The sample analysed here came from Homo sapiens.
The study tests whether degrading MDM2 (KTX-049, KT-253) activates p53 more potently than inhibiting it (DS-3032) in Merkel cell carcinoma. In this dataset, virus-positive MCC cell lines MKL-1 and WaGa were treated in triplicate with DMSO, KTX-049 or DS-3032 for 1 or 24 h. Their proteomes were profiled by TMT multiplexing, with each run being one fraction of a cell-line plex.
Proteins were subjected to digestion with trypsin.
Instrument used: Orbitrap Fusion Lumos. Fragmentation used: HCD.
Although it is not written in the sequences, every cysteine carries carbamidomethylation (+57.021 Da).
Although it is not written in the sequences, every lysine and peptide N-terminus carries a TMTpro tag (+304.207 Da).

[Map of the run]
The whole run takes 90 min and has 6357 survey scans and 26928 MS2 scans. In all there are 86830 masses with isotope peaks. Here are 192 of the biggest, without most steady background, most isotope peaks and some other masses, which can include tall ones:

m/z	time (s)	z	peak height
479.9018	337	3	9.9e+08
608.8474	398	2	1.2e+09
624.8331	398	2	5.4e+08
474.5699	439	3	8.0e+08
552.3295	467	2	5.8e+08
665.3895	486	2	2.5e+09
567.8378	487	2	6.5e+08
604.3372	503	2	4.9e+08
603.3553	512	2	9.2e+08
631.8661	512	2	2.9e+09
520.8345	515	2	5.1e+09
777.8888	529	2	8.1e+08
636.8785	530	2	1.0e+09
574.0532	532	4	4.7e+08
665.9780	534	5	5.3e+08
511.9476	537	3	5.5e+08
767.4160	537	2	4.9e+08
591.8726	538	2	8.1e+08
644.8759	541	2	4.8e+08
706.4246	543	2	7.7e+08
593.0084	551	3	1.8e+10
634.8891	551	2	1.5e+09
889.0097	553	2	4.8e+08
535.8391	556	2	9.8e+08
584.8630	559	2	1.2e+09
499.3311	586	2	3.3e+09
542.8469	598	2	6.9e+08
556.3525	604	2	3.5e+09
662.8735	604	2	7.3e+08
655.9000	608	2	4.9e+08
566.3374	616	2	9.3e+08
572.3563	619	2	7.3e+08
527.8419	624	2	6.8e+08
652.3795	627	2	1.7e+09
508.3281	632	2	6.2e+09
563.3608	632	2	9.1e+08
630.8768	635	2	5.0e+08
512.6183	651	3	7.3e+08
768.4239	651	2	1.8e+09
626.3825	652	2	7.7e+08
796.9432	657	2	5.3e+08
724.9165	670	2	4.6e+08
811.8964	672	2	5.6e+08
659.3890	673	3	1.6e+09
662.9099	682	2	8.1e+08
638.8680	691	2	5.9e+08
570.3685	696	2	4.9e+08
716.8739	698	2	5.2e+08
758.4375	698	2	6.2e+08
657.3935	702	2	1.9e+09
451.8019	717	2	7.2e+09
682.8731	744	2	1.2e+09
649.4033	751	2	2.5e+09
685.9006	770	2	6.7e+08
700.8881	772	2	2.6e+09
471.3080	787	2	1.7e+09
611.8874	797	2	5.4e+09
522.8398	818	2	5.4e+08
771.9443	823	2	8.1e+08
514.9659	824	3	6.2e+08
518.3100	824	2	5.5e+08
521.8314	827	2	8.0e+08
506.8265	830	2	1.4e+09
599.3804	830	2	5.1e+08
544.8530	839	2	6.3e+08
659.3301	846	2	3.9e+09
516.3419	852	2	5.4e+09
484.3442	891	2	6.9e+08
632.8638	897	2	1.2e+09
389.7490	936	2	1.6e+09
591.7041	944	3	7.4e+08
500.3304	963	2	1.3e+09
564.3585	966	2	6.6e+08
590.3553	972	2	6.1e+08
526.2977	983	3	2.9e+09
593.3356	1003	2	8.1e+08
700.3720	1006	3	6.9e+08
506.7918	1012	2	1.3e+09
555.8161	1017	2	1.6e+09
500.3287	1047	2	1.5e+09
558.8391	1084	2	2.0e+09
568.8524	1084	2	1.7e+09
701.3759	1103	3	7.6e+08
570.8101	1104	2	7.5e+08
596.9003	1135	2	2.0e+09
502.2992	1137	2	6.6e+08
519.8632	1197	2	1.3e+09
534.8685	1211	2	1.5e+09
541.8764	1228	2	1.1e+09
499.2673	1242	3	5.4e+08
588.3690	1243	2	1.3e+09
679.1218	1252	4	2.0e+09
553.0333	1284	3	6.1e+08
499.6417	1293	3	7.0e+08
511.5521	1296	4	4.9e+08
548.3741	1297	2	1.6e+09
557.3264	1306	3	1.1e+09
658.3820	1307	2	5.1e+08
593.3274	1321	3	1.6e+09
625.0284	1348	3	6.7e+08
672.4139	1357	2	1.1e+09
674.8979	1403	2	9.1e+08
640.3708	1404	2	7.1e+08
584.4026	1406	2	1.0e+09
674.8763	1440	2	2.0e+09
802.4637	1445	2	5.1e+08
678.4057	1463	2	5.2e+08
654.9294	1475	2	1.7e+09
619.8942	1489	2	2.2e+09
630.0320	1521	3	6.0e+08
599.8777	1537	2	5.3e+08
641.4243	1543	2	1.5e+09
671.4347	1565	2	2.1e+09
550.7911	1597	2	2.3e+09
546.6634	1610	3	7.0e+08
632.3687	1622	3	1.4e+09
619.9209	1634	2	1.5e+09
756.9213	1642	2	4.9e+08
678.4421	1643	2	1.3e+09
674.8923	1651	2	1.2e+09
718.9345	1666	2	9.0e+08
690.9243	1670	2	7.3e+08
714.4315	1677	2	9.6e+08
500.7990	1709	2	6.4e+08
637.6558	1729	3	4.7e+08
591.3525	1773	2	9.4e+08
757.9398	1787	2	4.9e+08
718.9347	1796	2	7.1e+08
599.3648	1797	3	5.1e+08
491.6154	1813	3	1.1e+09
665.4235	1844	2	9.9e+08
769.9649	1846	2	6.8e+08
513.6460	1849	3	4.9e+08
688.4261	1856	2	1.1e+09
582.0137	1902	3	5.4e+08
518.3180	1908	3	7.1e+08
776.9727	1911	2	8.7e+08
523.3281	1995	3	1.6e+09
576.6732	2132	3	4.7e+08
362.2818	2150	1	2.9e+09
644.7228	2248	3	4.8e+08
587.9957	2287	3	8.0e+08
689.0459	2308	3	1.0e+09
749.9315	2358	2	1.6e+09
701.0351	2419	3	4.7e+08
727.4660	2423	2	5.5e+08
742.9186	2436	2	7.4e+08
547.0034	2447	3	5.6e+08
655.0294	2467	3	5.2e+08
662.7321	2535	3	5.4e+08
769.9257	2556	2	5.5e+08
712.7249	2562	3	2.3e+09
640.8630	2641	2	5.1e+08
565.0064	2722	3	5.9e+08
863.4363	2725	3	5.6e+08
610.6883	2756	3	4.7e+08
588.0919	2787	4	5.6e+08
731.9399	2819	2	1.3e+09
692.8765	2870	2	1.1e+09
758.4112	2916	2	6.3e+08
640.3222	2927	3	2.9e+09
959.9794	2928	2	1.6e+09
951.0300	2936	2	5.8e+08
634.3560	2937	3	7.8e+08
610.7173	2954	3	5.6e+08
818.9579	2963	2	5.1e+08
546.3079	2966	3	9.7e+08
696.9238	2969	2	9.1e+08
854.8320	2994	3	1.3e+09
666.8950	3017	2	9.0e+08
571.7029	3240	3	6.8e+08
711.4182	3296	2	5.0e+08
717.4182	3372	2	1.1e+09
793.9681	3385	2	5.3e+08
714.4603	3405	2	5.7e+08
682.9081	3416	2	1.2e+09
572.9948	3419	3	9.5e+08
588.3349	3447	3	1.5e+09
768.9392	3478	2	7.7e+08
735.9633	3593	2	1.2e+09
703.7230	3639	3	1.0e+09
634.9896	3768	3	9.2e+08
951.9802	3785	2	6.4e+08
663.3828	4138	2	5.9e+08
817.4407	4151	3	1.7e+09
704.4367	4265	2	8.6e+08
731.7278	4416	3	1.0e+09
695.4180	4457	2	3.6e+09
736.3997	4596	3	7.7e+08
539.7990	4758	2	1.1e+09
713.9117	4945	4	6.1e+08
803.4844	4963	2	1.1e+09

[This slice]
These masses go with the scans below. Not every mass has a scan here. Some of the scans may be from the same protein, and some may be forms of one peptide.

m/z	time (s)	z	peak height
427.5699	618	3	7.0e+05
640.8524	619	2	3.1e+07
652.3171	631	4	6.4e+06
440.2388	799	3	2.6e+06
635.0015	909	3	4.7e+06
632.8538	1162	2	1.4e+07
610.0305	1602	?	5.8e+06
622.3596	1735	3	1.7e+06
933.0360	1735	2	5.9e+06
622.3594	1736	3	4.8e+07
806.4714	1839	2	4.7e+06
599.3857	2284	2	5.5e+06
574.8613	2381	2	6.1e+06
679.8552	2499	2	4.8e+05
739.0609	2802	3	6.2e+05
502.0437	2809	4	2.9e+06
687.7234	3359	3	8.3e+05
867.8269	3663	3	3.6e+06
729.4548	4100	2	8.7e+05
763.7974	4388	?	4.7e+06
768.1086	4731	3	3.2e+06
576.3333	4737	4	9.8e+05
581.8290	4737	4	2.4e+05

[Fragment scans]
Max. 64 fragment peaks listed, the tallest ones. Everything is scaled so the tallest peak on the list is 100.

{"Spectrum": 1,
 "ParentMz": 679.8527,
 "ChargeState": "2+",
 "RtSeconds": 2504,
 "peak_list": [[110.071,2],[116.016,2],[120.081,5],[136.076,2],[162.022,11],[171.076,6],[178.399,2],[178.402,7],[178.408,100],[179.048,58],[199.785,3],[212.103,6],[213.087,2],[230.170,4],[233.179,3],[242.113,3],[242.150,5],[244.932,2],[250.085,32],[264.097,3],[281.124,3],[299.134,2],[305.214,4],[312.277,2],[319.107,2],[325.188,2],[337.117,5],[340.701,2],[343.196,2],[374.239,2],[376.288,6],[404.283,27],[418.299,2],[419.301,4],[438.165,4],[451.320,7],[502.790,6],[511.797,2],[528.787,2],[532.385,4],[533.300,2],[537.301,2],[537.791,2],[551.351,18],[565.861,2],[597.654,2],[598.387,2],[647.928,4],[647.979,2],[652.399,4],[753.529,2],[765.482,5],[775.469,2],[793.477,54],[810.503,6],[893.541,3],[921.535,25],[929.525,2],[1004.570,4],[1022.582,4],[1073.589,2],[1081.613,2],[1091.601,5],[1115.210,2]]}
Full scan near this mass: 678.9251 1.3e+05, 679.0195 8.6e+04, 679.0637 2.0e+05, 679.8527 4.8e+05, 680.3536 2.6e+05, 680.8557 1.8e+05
What it could be:
#1 VFELQTSAC [0.99]
Source protein: Transducin beta-like protein 3 (TBL3, Q12788)
Peaks accounted for: y1 = 179.048; y2 = 250.085; y3 = 337.117; y4 = 438.165; b1 = 404.283; b2 = 551.351; b4 = 793.477; b5 = 921.535; b6 = 1022.582; y3-H2O = 319.107; b4-H2O = 775.469; b6-H2O = 1004.570; b7-H2O = 1091.601; a1 = 376.288; a3 = 652.399; a4 = 765.482; a5 = 893.541; int LQ = 242.150; int LQT-H2O = 325.188; int LQT = 343.196; immonium F = 120.081; intact tag = 305.214

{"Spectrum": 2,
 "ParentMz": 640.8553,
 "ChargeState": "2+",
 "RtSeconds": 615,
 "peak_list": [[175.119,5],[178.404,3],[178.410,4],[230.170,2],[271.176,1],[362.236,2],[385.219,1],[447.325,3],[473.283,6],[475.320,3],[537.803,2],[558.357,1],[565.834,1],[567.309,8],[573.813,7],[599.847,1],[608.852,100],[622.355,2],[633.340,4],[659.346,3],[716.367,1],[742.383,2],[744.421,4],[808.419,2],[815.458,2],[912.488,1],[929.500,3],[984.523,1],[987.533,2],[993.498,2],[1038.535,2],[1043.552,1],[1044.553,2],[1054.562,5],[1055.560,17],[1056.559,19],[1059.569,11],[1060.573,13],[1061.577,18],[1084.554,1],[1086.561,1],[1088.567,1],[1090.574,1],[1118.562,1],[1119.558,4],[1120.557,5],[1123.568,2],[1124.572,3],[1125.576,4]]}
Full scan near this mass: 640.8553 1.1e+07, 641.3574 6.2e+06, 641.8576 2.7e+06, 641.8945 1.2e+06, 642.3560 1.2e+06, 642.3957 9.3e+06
What it could be:
#1 GLM(ox)GEANIR [0.90]
Source protein: General transcription factor 3C polypeptide 3 (GTF3C3, Q9Y5Q9)
Peaks accounted for: y1 = 175.119; y4 = 473.283; y6 = 659.346; b1 = 362.236; b2 = 475.320; b3 = 622.355; b5 = 808.419; b7 = 993.498; y2-NH3 = 271.176; y3-NH3 = 385.219; y7-CH4SO = 742.383; b3-CH4SO = 558.357; b5-CH4SO = 744.421; b6-CH4SO = 815.458; b7-CH4SO = 929.500; b8-H2O = 1088.567; a2 = 447.325; precursor-CH4SO²⁺ = 608.852

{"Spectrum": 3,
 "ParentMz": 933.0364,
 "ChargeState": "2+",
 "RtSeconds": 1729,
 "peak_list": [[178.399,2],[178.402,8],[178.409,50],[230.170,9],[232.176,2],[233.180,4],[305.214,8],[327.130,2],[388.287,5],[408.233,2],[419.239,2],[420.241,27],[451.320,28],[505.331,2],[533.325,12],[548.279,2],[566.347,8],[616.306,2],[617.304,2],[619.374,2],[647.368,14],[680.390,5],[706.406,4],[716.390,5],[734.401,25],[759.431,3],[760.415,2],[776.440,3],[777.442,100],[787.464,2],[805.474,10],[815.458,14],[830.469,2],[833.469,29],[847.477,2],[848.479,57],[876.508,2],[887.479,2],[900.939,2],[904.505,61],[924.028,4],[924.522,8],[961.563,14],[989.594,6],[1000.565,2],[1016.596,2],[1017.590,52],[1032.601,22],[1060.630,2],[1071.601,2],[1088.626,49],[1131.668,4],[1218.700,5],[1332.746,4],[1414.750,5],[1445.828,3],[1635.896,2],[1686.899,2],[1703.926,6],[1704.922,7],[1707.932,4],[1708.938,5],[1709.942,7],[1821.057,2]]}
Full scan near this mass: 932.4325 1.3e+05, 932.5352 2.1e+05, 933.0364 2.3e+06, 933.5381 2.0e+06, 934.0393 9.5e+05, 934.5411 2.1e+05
What it could be:
#1 DINSVAIAPNDK [0.99]
Source protein: Transducin beta-like protein 3 (TBL3, Q12788)
Peaks accounted for: y1 = 451.320; y2 = 566.347; y3 = 680.390; y4 = 777.442; y5 = 848.479; y6 = 961.563; y7 = 1032.601; y8 = 1131.668; y9 = 1218.700; y10 = 1332.746; y11 = 1445.828; b1 = 420.241; b2 = 533.325; b3 = 647.368; b4 = 734.401; b5 = 833.469; b6 = 904.505; b7 = 1017.590; b8 = 1088.626; b11 = 1414.750; y4-H2O = 759.431; y4-NH3 = 760.415; y5-H2O = 830.469; b4-H2O = 716.390; b5-H2O = 815.458; b6-NH3 = 887.479; b7-NH3 = 1000.565; b8-NH3 = 1071.601; a2 = 505.331; a3 = 619.374; a4 = 706.406; a5 = 805.474; a6 = 876.508; a7 = 989.594; a8 = 1060.630; precursor-H2O²⁺ = 924.028; precursor-NH3²⁺ = 924.522; int PND = 327.130; intact tag = 305.214

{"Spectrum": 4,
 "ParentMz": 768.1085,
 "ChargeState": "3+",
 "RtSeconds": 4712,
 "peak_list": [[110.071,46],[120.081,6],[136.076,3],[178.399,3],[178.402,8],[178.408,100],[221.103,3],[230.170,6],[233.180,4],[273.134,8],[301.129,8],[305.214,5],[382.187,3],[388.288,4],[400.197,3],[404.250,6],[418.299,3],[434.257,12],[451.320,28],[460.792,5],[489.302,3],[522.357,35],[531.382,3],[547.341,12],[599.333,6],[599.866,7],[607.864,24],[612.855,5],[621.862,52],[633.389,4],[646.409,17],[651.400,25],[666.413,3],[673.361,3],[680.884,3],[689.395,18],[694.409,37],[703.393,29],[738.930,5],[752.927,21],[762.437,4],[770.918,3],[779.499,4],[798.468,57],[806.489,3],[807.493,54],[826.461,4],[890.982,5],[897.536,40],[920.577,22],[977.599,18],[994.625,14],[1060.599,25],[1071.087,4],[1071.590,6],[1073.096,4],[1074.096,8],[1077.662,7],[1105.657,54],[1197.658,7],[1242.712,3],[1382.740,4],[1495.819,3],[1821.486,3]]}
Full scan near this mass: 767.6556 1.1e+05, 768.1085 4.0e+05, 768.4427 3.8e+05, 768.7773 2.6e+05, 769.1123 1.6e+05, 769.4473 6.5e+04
What it could be:
#1 ELFLLGQHYVFEAK [0.99]
Source protein: KIF-binding protein (KIFBP, Q96EK5)
Peaks accounted for: y1 = 451.320; y2 = 522.357; y3 = 651.400; y4 = 798.468; y5 = 897.536; y6 = 1060.599; y7 = 1197.658; y7²⁺ = 599.333; y9 = 1382.740; y10 = 1495.819; b1 = 434.257; b2 = 547.341; b3 = 694.409; b4 = 807.493; b5 = 920.577; b6 = 977.599; b7 = 1105.657; b8 = 1242.712; b8²⁺ = 621.862; b9²⁺ = 703.393; b10²⁺ = 752.927; b11²⁺ = 826.461; b12²⁺ = 890.982; y3-H2O = 633.389; b8-H2O²⁺ = 612.855; a3 = 666.413; a4 = 779.499; a7 = 1077.662; precursor-NH3³⁺ = 762.437; int HY-CO = 273.134; int HY = 301.129; int HYV = 400.197; immonium H = 110.071; immonium F = 120.081; immonium Y = 136.076; intact tag = 305.214

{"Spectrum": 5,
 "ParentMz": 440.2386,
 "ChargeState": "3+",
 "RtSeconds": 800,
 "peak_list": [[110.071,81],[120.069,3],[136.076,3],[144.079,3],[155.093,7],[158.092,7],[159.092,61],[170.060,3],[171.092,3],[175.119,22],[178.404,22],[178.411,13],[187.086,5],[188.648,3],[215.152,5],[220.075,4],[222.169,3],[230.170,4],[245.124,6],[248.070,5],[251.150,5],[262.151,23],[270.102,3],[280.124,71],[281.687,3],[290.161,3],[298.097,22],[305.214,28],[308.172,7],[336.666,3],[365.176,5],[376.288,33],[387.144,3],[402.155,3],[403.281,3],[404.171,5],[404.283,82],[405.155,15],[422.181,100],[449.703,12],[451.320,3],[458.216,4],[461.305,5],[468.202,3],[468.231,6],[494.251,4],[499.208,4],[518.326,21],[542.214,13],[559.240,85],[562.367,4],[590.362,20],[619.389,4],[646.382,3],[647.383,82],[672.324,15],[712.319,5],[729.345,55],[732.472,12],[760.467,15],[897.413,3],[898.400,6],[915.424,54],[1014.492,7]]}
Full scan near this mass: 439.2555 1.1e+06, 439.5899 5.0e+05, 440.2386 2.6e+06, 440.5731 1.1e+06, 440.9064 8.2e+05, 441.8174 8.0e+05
What it could be:
#1 VWGLHCSR [0.99]
Source protein: Transducin beta-like protein 3 (TBL3, Q12788)
Peaks accounted for: y1 = 175.119; y2 = 262.151; y3 = 422.181; y4 = 559.240; y4²⁺ = 280.124; y5 = 672.324; y5²⁺ = 336.666; y6 = 729.345; y6²⁺ = 365.176; y7 = 915.424; y7²⁺ = 458.216; b1 = 404.283; b2 = 590.362; b3 = 647.383; b4 = 760.467; y1-NH3 = 158.092; y2-NH3 = 245.124; y3-H2O = 404.171; y3-NH3 = 405.155; y4-NH3 = 542.214; y6-NH3 = 712.319; y7-H2O = 897.413; y7-NH3 = 898.400; y7-NH3²⁺ = 449.703; a1 = 376.288; a2 = 562.367; a3 = 619.389; a4 = 732.472; int CS-CO = 220.075; int CS = 248.070; int LH = 251.150; int HC-CO = 270.102; int HC = 298.097; int GLH = 308.172; int GLHC = 468.202; int WGLH = 494.251; immonium H = 110.071; immonium W = 159.092; intact tag = 305.214

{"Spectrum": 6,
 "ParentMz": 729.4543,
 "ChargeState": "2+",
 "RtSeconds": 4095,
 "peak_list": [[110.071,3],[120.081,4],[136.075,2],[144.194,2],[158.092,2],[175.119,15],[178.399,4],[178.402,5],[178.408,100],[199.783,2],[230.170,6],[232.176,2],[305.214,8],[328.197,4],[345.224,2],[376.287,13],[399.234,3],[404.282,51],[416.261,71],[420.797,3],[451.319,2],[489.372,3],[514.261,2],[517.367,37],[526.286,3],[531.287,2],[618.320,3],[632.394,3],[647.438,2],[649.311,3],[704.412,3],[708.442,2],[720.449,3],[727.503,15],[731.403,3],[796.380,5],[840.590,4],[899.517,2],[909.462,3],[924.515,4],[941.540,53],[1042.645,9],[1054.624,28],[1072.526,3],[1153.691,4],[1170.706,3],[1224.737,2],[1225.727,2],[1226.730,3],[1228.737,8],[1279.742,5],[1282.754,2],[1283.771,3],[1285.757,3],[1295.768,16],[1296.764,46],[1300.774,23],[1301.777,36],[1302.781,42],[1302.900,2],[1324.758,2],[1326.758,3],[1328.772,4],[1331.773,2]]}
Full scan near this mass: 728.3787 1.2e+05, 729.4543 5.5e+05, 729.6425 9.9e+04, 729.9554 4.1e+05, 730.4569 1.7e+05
What it could be:
#1 VIPLISDAGLR [0.99]
Source protein: LETM1 domain-containing protein 1 (LETMD1, Q6P1Q0)
Peaks accounted for: y1 = 175.119; y3 = 345.224; y4 = 416.261; y5 = 531.287; y6 = 618.320; y7 = 731.403; y9 = 941.540; y10 = 1054.624; b1 = 404.282; b2 = 517.367; b4 = 727.503; b5 = 840.590; b7 = 1042.645; b9 = 1170.706; y1-NH3 = 158.092; y3-NH3 = 328.197; y4-NH3 = 399.234; y5-NH3 = 514.261; y9-NH3 = 924.515; a1 = 376.287; a2 = 489.372; precursor-H2O²⁺ = 720.449; int PLISD = 526.286; intact tag = 305.214

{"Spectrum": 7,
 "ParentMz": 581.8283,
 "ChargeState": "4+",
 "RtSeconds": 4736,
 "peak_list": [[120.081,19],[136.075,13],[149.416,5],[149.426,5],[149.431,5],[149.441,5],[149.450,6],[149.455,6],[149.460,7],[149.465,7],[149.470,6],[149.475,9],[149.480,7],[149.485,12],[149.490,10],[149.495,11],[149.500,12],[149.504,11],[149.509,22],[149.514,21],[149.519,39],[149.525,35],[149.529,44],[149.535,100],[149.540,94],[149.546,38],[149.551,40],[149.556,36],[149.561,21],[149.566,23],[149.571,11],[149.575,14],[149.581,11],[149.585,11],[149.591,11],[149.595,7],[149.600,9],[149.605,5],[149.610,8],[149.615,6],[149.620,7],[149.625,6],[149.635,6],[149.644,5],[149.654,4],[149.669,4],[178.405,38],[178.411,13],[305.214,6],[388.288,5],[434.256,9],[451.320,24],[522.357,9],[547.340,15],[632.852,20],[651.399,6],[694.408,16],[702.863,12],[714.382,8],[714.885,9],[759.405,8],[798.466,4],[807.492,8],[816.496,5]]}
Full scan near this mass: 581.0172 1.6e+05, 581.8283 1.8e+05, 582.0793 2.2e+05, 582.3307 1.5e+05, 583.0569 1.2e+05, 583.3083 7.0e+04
What it could be: no peptide assigned

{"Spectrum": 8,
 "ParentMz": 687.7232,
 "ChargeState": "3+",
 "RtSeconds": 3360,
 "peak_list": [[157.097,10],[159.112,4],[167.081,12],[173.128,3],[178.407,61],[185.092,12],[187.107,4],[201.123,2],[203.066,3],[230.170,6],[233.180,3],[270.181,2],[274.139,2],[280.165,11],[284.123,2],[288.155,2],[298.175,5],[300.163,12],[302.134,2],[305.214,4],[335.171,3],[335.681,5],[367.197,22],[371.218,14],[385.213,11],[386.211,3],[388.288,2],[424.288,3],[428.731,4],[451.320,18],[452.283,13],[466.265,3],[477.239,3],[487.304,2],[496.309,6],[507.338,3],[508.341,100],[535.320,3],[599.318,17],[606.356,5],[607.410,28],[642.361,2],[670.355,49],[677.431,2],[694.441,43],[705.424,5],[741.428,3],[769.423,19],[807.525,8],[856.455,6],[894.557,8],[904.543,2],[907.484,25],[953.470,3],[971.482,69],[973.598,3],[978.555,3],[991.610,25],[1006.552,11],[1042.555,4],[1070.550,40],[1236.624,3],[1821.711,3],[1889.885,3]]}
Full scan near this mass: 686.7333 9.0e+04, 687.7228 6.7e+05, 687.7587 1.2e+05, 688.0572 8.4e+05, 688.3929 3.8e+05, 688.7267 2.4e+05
What it could be:
#1 FM(ox)AVSDVPSLSVGK [0.99]
Source protein: Focadhesin (FOCAD, Q5VW36)
Peaks accounted for: y1 = 451.320; y2 = 508.341; y3 = 607.410; y4 = 694.441; y5 = 807.525; y6 = 894.557; y7 = 991.610; y7²⁺ = 496.309; b1 = 452.283; b2 = 599.318; b3 = 670.355; b4 = 769.423; b5 = 856.455; b6 = 971.482; b7 = 1070.550; y7-H2O = 973.598; y7-H2O²⁺ = 487.304; b2-CH4SO = 535.320; b3-CH4SO = 606.356; b4-CH4SO = 705.424; b6-CH4SO = 907.484; b6-H2O = 953.470; b7-CH4SO = 1006.552; b9-H2O = 1236.624; a1 = 424.288; a3 = 642.361; a4 = 741.428; a7 = 1042.555; int VG = 157.097; int VS-CO = 159.112; int PS-H2O = 167.081; int SL-CO = 173.128; int PS = 185.092; int VS = 187.107; int SL = 201.123; int SD = 203.066; int PSL-H2O = 280.165; int VSD-H2O = 284.123; int SLS = 288.155; int PSL = 298.175; int VSD = 302.134; intact tag = 305.214

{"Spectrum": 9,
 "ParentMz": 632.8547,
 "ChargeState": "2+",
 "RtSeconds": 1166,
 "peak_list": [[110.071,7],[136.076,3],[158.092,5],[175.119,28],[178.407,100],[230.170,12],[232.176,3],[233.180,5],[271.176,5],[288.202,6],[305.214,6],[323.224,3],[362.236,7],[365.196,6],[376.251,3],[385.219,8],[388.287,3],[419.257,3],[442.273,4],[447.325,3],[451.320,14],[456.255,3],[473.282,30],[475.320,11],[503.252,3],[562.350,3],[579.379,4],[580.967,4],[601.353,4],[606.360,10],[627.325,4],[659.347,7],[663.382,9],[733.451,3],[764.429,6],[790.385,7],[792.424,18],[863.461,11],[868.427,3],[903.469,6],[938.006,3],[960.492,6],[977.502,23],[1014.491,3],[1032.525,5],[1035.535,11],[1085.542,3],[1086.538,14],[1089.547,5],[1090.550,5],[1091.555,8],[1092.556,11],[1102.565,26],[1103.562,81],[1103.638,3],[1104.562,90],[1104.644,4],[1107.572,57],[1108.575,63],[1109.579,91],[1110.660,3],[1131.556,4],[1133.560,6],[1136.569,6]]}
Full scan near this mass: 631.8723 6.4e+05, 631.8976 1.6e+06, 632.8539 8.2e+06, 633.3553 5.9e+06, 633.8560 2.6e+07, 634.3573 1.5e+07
Against scan 2, the neutral mass is about 16.00 Da lighter. Recurring here: that scan's b1, b2, y1, y4 and y6. Shifted by that mass: that scan's b3 to 606.360, b5 to 792.424, b7 to 977.502.
What it could be:
#1 GLMGEANIR [0.99]
Source protein: General transcription factor 3C polypeptide 3 (GTF3C3, Q9Y5Q9)
Peaks accounted for: y1 = 175.119; y2 = 288.202; y4 = 473.282; y6 = 659.347; y7 = 790.385; y8 = 903.469; b1 = 362.236; b2 = 475.320; b3 = 606.360; b4 = 663.382; b5 = 792.424; b6 = 863.461; b7 = 977.502; y1-NH3 = 158.092; y2-NH3 = 271.176; y3-NH3 = 385.219; y4-NH3 = 456.255; a2 = 447.325; a5 = 764.429; intact tag = 305.214

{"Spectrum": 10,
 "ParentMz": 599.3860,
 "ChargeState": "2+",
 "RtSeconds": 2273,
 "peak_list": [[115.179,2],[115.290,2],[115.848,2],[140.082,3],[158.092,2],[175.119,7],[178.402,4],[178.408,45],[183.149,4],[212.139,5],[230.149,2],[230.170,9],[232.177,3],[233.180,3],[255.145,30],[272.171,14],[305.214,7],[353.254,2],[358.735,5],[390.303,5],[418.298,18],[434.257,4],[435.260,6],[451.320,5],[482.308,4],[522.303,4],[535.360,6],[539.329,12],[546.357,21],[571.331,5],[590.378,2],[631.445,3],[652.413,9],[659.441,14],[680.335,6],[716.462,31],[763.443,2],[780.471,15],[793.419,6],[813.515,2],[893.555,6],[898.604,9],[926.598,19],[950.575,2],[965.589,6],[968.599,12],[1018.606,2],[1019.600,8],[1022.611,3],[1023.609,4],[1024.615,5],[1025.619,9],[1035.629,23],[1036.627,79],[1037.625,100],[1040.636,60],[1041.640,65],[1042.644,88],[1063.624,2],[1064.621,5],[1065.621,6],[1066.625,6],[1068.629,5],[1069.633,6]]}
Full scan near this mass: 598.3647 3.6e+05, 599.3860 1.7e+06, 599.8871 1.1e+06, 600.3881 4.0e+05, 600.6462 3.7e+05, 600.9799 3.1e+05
What it could be:
#1 LQIGPIPR [0.99]
Source protein: Cytoskeleton-associated protein 2-like (CKAP2L, Q8IYA6)
Peaks accounted for: y1 = 175.119; y2 = 272.171; y4 = 482.308; y5 = 539.329; y6 = 652.413; y7 = 780.471; b1 = 418.298; b2 = 546.357; b3 = 659.441; b4 = 716.462; b5 = 813.515; b6 = 926.598; y1-NH3 = 158.092; y2-NH3 = 255.145; y5-NH3 = 522.303; y7-NH3 = 763.443; a1 = 390.303; a3 = 631.445; a6 = 898.604; precursor-H2O²⁺ = 590.378; intact tag = 305.214

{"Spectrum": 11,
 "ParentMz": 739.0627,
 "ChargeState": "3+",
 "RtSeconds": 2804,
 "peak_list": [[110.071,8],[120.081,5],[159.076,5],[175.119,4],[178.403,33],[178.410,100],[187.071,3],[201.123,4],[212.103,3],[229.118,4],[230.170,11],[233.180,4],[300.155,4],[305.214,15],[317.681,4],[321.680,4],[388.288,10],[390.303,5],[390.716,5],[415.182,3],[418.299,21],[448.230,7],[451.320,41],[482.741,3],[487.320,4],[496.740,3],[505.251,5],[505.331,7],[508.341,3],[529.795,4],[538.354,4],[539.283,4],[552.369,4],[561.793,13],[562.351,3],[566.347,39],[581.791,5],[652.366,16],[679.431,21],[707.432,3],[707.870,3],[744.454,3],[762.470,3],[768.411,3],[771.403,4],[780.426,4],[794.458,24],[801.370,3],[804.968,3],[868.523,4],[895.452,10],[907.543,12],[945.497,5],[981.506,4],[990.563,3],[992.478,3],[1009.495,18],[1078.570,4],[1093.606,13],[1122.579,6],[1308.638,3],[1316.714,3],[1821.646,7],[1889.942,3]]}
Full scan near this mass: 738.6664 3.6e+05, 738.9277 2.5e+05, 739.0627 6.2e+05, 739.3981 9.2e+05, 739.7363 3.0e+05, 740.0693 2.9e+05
What it could be:
#1 LSM(ox)QDNIGELDLDK [0.99]
Source protein: KIF-binding protein (KIFBP, Q96EK5)
Peaks accounted for: y1 = 451.320; y2 = 566.347; y3 = 679.431; y4 = 794.458; y5 = 907.543; y7 = 1093.606; b1 = 418.299; b2 = 505.331; b3 = 652.366; b4 = 780.426; b5 = 895.452; b6 = 1009.495; b7 = 1122.579; b9 = 1308.638; b2-H2O = 487.320; b6-CH4SO = 945.497; a1 = 390.303; a6 = 981.506; int GE-CO = 159.076; int GE = 187.071; int LD-CO = 201.123; int LD = 229.118; int IGE = 300.155; int GELD = 415.182; intact tag = 305.214

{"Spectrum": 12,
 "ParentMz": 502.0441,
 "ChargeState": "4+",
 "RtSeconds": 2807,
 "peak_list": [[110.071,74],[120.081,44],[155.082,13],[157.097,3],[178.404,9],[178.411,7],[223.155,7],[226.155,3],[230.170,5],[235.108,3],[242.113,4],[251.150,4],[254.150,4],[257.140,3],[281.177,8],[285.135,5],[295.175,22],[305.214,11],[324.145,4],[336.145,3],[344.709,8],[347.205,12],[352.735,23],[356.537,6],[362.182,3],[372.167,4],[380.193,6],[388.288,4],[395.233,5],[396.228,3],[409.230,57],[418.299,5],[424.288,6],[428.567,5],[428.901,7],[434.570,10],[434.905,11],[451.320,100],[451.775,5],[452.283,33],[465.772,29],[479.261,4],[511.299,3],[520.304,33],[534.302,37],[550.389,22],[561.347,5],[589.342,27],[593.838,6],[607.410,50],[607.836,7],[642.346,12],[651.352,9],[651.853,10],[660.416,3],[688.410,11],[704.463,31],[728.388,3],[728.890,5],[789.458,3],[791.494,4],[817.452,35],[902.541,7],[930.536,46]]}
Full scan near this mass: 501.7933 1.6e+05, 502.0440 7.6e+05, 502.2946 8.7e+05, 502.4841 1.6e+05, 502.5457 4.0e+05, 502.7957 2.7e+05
What it could be:
#1 FHVELHFSPGVK [0.99]
Source protein: Inositol hexakisphosphate and diphosphoinositol-pentakisphosphate kinase 1 (PPIP5K1, Q6PFW1)
Peaks accounted for: y1 = 451.320; y2 = 550.389; y3 = 607.410; y4 = 704.463; y4²⁺ = 352.735; y5 = 791.494; b1 = 452.283; b2 = 589.342; b2²⁺ = 295.175; b3 = 688.410; b3²⁺ = 344.709; b4 = 817.452; b4²⁺ = 409.230; b5 = 930.536; b5²⁺ = 465.772; b6²⁺ = 534.302; b6³⁺ = 356.537; b7²⁺ = 607.836; b8²⁺ = 651.352; b8³⁺ = 434.570; b10²⁺ = 728.388; b8-H2O²⁺ = 642.346; a1 = 424.288; a2 = 561.347; a3 = 660.416; a4 = 789.458; a5 = 902.541; int PG = 155.082; int GV = 157.097; int LH-CO = 223.155; int FS = 235.108; int SPG = 242.113; int LH = 251.150; int PGV = 254.150; int HF-CO = 257.140; int HF = 285.135; int ELH-H2O = 362.182; int HFS = 372.167; int ELH = 380.193; int HVEL = 479.261; immonium H = 110.071; immonium F = 120.081; intact tag = 305.214; b8³⁺+i = 434.905; b8²⁺+i = 651.853; b10²⁺+i = 728.890

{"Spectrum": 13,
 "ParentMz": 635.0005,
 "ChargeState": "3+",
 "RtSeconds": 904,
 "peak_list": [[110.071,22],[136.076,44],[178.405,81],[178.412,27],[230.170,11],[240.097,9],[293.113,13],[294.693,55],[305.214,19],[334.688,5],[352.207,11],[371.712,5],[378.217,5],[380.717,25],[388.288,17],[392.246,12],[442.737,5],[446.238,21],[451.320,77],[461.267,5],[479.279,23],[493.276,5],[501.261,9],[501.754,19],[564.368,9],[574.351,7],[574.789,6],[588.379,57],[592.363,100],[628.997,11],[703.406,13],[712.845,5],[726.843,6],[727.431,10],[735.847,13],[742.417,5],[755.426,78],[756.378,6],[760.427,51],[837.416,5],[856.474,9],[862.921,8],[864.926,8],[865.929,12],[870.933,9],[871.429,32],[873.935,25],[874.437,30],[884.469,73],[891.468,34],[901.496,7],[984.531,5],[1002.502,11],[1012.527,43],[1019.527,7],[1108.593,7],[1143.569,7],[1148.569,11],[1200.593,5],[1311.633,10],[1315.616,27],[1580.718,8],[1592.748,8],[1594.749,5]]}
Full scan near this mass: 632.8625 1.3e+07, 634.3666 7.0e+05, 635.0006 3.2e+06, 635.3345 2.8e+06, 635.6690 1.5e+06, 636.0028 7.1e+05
What it could be:
#1 SSLYEQMGDHK [0.99]
Source protein: General transcription factor 3C polypeptide 3 (GTF3C3, Q9Y5Q9)
Peaks accounted for: y1 = 451.320; y2 = 588.379; y2²⁺ = 294.693; y3 = 703.406; y3²⁺ = 352.207; y4 = 760.427; y4²⁺ = 380.717; y5 = 891.468; y5²⁺ = 446.238; y6 = 1019.527; y7 = 1148.569; y7²⁺ = 574.789; y8 = 1311.633; y10²⁺ = 756.378; b1 = 392.246; b2 = 479.279; b3 = 592.363; b4 = 755.426; b5 = 884.469; b6 = 1012.527; b7 = 1143.569; b8 = 1200.593; b9 = 1315.616; b10²⁺ = 726.843; y4-H2O = 742.417; y4-H2O²⁺ = 371.712; y5-NH3 = 874.437; y6-NH3 = 1002.502; y6-H2O²⁺ = 501.261; y6-NH3²⁺ = 501.754; b2-H2O = 461.267; b3-H2O = 574.351; a3 = 564.368; a4 = 727.431; a5 = 856.474; a6 = 984.531; precursor-H2O³⁺ = 628.997; int YE = 293.113; immonium H = 110.071; immonium Y = 136.076; intact tag = 305.214

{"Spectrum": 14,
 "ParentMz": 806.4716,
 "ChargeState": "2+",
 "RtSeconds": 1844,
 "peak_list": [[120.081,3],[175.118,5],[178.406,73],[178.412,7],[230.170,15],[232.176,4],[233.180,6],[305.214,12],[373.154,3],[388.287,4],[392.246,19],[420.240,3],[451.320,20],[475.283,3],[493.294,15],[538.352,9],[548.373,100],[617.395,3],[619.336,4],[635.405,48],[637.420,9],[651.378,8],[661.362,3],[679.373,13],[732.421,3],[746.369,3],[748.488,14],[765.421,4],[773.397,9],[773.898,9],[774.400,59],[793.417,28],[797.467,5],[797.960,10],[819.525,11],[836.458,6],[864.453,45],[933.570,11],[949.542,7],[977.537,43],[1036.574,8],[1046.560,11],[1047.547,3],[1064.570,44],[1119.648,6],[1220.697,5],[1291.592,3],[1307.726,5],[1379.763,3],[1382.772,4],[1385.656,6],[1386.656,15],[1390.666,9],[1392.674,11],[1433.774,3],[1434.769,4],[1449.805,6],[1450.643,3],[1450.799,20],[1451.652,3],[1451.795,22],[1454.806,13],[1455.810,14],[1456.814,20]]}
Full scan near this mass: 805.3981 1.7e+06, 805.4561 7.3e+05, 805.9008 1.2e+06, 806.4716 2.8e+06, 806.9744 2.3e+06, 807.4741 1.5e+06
What it could be:
#1 STWNALSPK [0.99]
Source protein: Focadhesin (FOCAD, Q5VW36)
Peaks accounted for: y1 = 451.320; y2 = 548.373; y3 = 635.405; y4 = 748.488; y5 = 819.525; y6 = 933.570; y7 = 1119.648; y8 = 1220.697; b1 = 392.246; b2 = 493.294; b3 = 679.373; b4 = 793.417; b5 = 864.453; b6 = 977.537; b7 = 1064.570; y3-H2O = 617.395; b2-H2O = 475.283; b3-H2O = 661.362; b7-H2O = 1046.560; b7-NH3 = 1047.547; a3 = 651.378; a4 = 765.421; a5 = 836.458; a6 = 949.542; a7 = 1036.574; precursor-H2O²⁺ = 797.467; precursor-NH3²⁺ = 797.960; intact tag = 305.214

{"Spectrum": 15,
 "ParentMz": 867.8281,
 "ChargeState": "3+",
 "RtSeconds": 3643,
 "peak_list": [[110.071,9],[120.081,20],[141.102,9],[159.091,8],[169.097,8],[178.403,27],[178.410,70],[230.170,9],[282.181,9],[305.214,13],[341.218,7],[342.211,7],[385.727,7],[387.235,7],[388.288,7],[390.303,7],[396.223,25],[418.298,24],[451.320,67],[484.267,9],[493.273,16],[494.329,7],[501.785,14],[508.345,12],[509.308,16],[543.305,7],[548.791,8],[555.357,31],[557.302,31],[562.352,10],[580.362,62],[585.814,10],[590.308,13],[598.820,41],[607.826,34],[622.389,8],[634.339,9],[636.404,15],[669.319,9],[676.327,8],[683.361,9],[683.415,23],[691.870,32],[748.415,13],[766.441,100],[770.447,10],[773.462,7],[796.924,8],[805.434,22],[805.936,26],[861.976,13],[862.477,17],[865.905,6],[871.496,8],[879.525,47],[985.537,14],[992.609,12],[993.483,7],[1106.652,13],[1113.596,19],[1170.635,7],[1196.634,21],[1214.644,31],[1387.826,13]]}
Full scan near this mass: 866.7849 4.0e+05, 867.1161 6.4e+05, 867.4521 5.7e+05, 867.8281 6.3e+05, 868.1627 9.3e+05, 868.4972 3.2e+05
What it could be:
#1 IHQSTNQTPALNLLWEK [0.99]
Source protein: Focadhesin (FOCAD, Q5VW36)
Peaks accounted for: y1 = 451.320; y2 = 580.362; y3 = 766.441; y4 = 879.525; y5 = 992.609; y6 = 1106.652; y9 = 1387.826; b1 = 418.298; b2 = 555.357; b3 = 683.415; b3²⁺ = 342.211; b4 = 770.447; b4²⁺ = 385.727; b5 = 871.496; b6 = 985.537; b6²⁺ = 493.273; b7 = 1113.596; b7²⁺ = 557.302; b8 = 1214.644; b8²⁺ = 607.826; b10²⁺ = 691.870; b11²⁺ = 748.415; b12²⁺ = 805.434; b13²⁺ = 861.976; y2-H2O = 562.352; b6-H2O²⁺ = 484.267; b7-NH3²⁺ = 548.791; b8-H2O = 1196.634; b8-H2O²⁺ = 598.820; b10-NH3²⁺ = 683.361; b12-NH3²⁺ = 796.924; a1 = 390.303; int PA-CO = 141.102; int PA = 169.097; int PAL = 282.181; int LNL = 341.218; int PALN = 396.223; int PALNL = 509.308; int PALNLL = 622.389; immonium H = 110.071; immonium W = 159.091; intact tag = 305.214; b12²⁺+i = 805.936; b13²⁺+i = 862.477

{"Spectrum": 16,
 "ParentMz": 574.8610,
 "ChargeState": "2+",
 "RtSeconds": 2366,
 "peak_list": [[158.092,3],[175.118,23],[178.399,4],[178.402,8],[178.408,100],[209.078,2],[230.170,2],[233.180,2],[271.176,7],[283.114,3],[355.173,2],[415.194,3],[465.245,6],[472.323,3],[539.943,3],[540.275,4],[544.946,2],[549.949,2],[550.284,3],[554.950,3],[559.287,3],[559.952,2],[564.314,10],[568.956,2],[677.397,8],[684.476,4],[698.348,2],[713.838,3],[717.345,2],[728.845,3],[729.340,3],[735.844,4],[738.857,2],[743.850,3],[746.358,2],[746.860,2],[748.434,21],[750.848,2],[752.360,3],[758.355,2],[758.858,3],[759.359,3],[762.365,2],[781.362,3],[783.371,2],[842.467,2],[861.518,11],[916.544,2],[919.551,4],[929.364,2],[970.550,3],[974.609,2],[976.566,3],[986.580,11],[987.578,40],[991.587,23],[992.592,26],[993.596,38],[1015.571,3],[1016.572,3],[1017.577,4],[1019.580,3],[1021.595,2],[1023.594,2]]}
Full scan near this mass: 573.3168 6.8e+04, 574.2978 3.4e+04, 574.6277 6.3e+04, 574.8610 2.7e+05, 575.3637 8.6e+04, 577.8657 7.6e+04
What it could be:
#1 CVIAIIR [0.99]
Source protein: Inositol hexakisphosphate and diphosphoinositol-pentakisphosphate kinase 1 (PPIP5K1, Q6PFW1)
Peaks accounted for: y1 = 175.118; y4 = 472.323; y6 = 684.476; b1 = 465.245; b2 = 564.314; b3 = 677.397; b4 = 748.434; b5 = 861.518; b6 = 974.609; y1-NH3 = 158.092; y2-NH3 = 271.176

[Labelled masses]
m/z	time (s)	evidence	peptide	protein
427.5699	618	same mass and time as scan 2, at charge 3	GLM(ox)GEANIR	GTF3C3
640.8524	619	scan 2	GLM(ox)GEANIR	GTF3C3
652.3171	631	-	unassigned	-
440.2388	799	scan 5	VWGLHCSR	TBL3
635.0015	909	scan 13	SSLYEQMGDHK	GTF3C3
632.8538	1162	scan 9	GLMGEANIR	GTF3C3
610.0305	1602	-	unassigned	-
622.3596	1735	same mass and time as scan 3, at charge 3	DINSVAIAPNDK	TBL3
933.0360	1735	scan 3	DINSVAIAPNDK	TBL3
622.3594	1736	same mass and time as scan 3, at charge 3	DINSVAIAPNDK	TBL3
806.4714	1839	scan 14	STWNALSPK	FOCAD
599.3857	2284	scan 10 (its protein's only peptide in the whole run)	LQIGPIPR	CKAP2L (rests on one peptide)
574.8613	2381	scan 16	CVIAIIR	PPIP5K1
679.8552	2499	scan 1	VFELQTSAC	TBL3
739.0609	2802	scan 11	LSM(ox)QDNIGELDLDK	KIFBP
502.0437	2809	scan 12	FHVELHFSPGVK	PPIP5K1
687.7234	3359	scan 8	FM(ox)AVSDVPSLSVGK	FOCAD
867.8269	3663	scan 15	IHQSTNQTPALNLLWEK	FOCAD
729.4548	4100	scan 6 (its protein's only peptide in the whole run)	VIPLISDAGLR	LETMD1 (rests on one peptide)
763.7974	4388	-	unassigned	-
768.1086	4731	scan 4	ELFLLGQHYVFEAK	KIFBP
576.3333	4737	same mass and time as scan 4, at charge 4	ELFLLGQHYVFEAK	KIFBP
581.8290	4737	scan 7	unassigned	-

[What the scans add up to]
- Scans 1, 3 and 5: 3 peptides of Transducin beta-like protein 3 (TBL3, Q12788). These scans cover residues 361-369, 481-492 and 608-615 of its 808 residues.
- Scans 2, 9 and 13: 2 peptides of General transcription factor 3C polypeptide 3 (GTF3C3, Q9Y5Q9). These scans cover residues 151-159 and 258-268 of its 886 residues.
- Scans 4 and 11: 2 peptides of KIF-binding protein (KIFBP, Q96EK5). These scans cover residues 327-340 and 394-407 of its 621 residues.
- Scans 8, 14 and 15: 3 peptides of Focadhesin (FOCAD, Q5VW36). These scans cover residues 38-54, 564-577 and 646-654 of its 1801 residues.
- Scans 12 and 16: 2 peptides of Inositol hexakisphosphate and diphosphoinositol-pentakisphosphate kinase 1 (PPIP5K1, Q6PFW1). These scans cover residues 393-399 and 903-914 of its 1433 residues.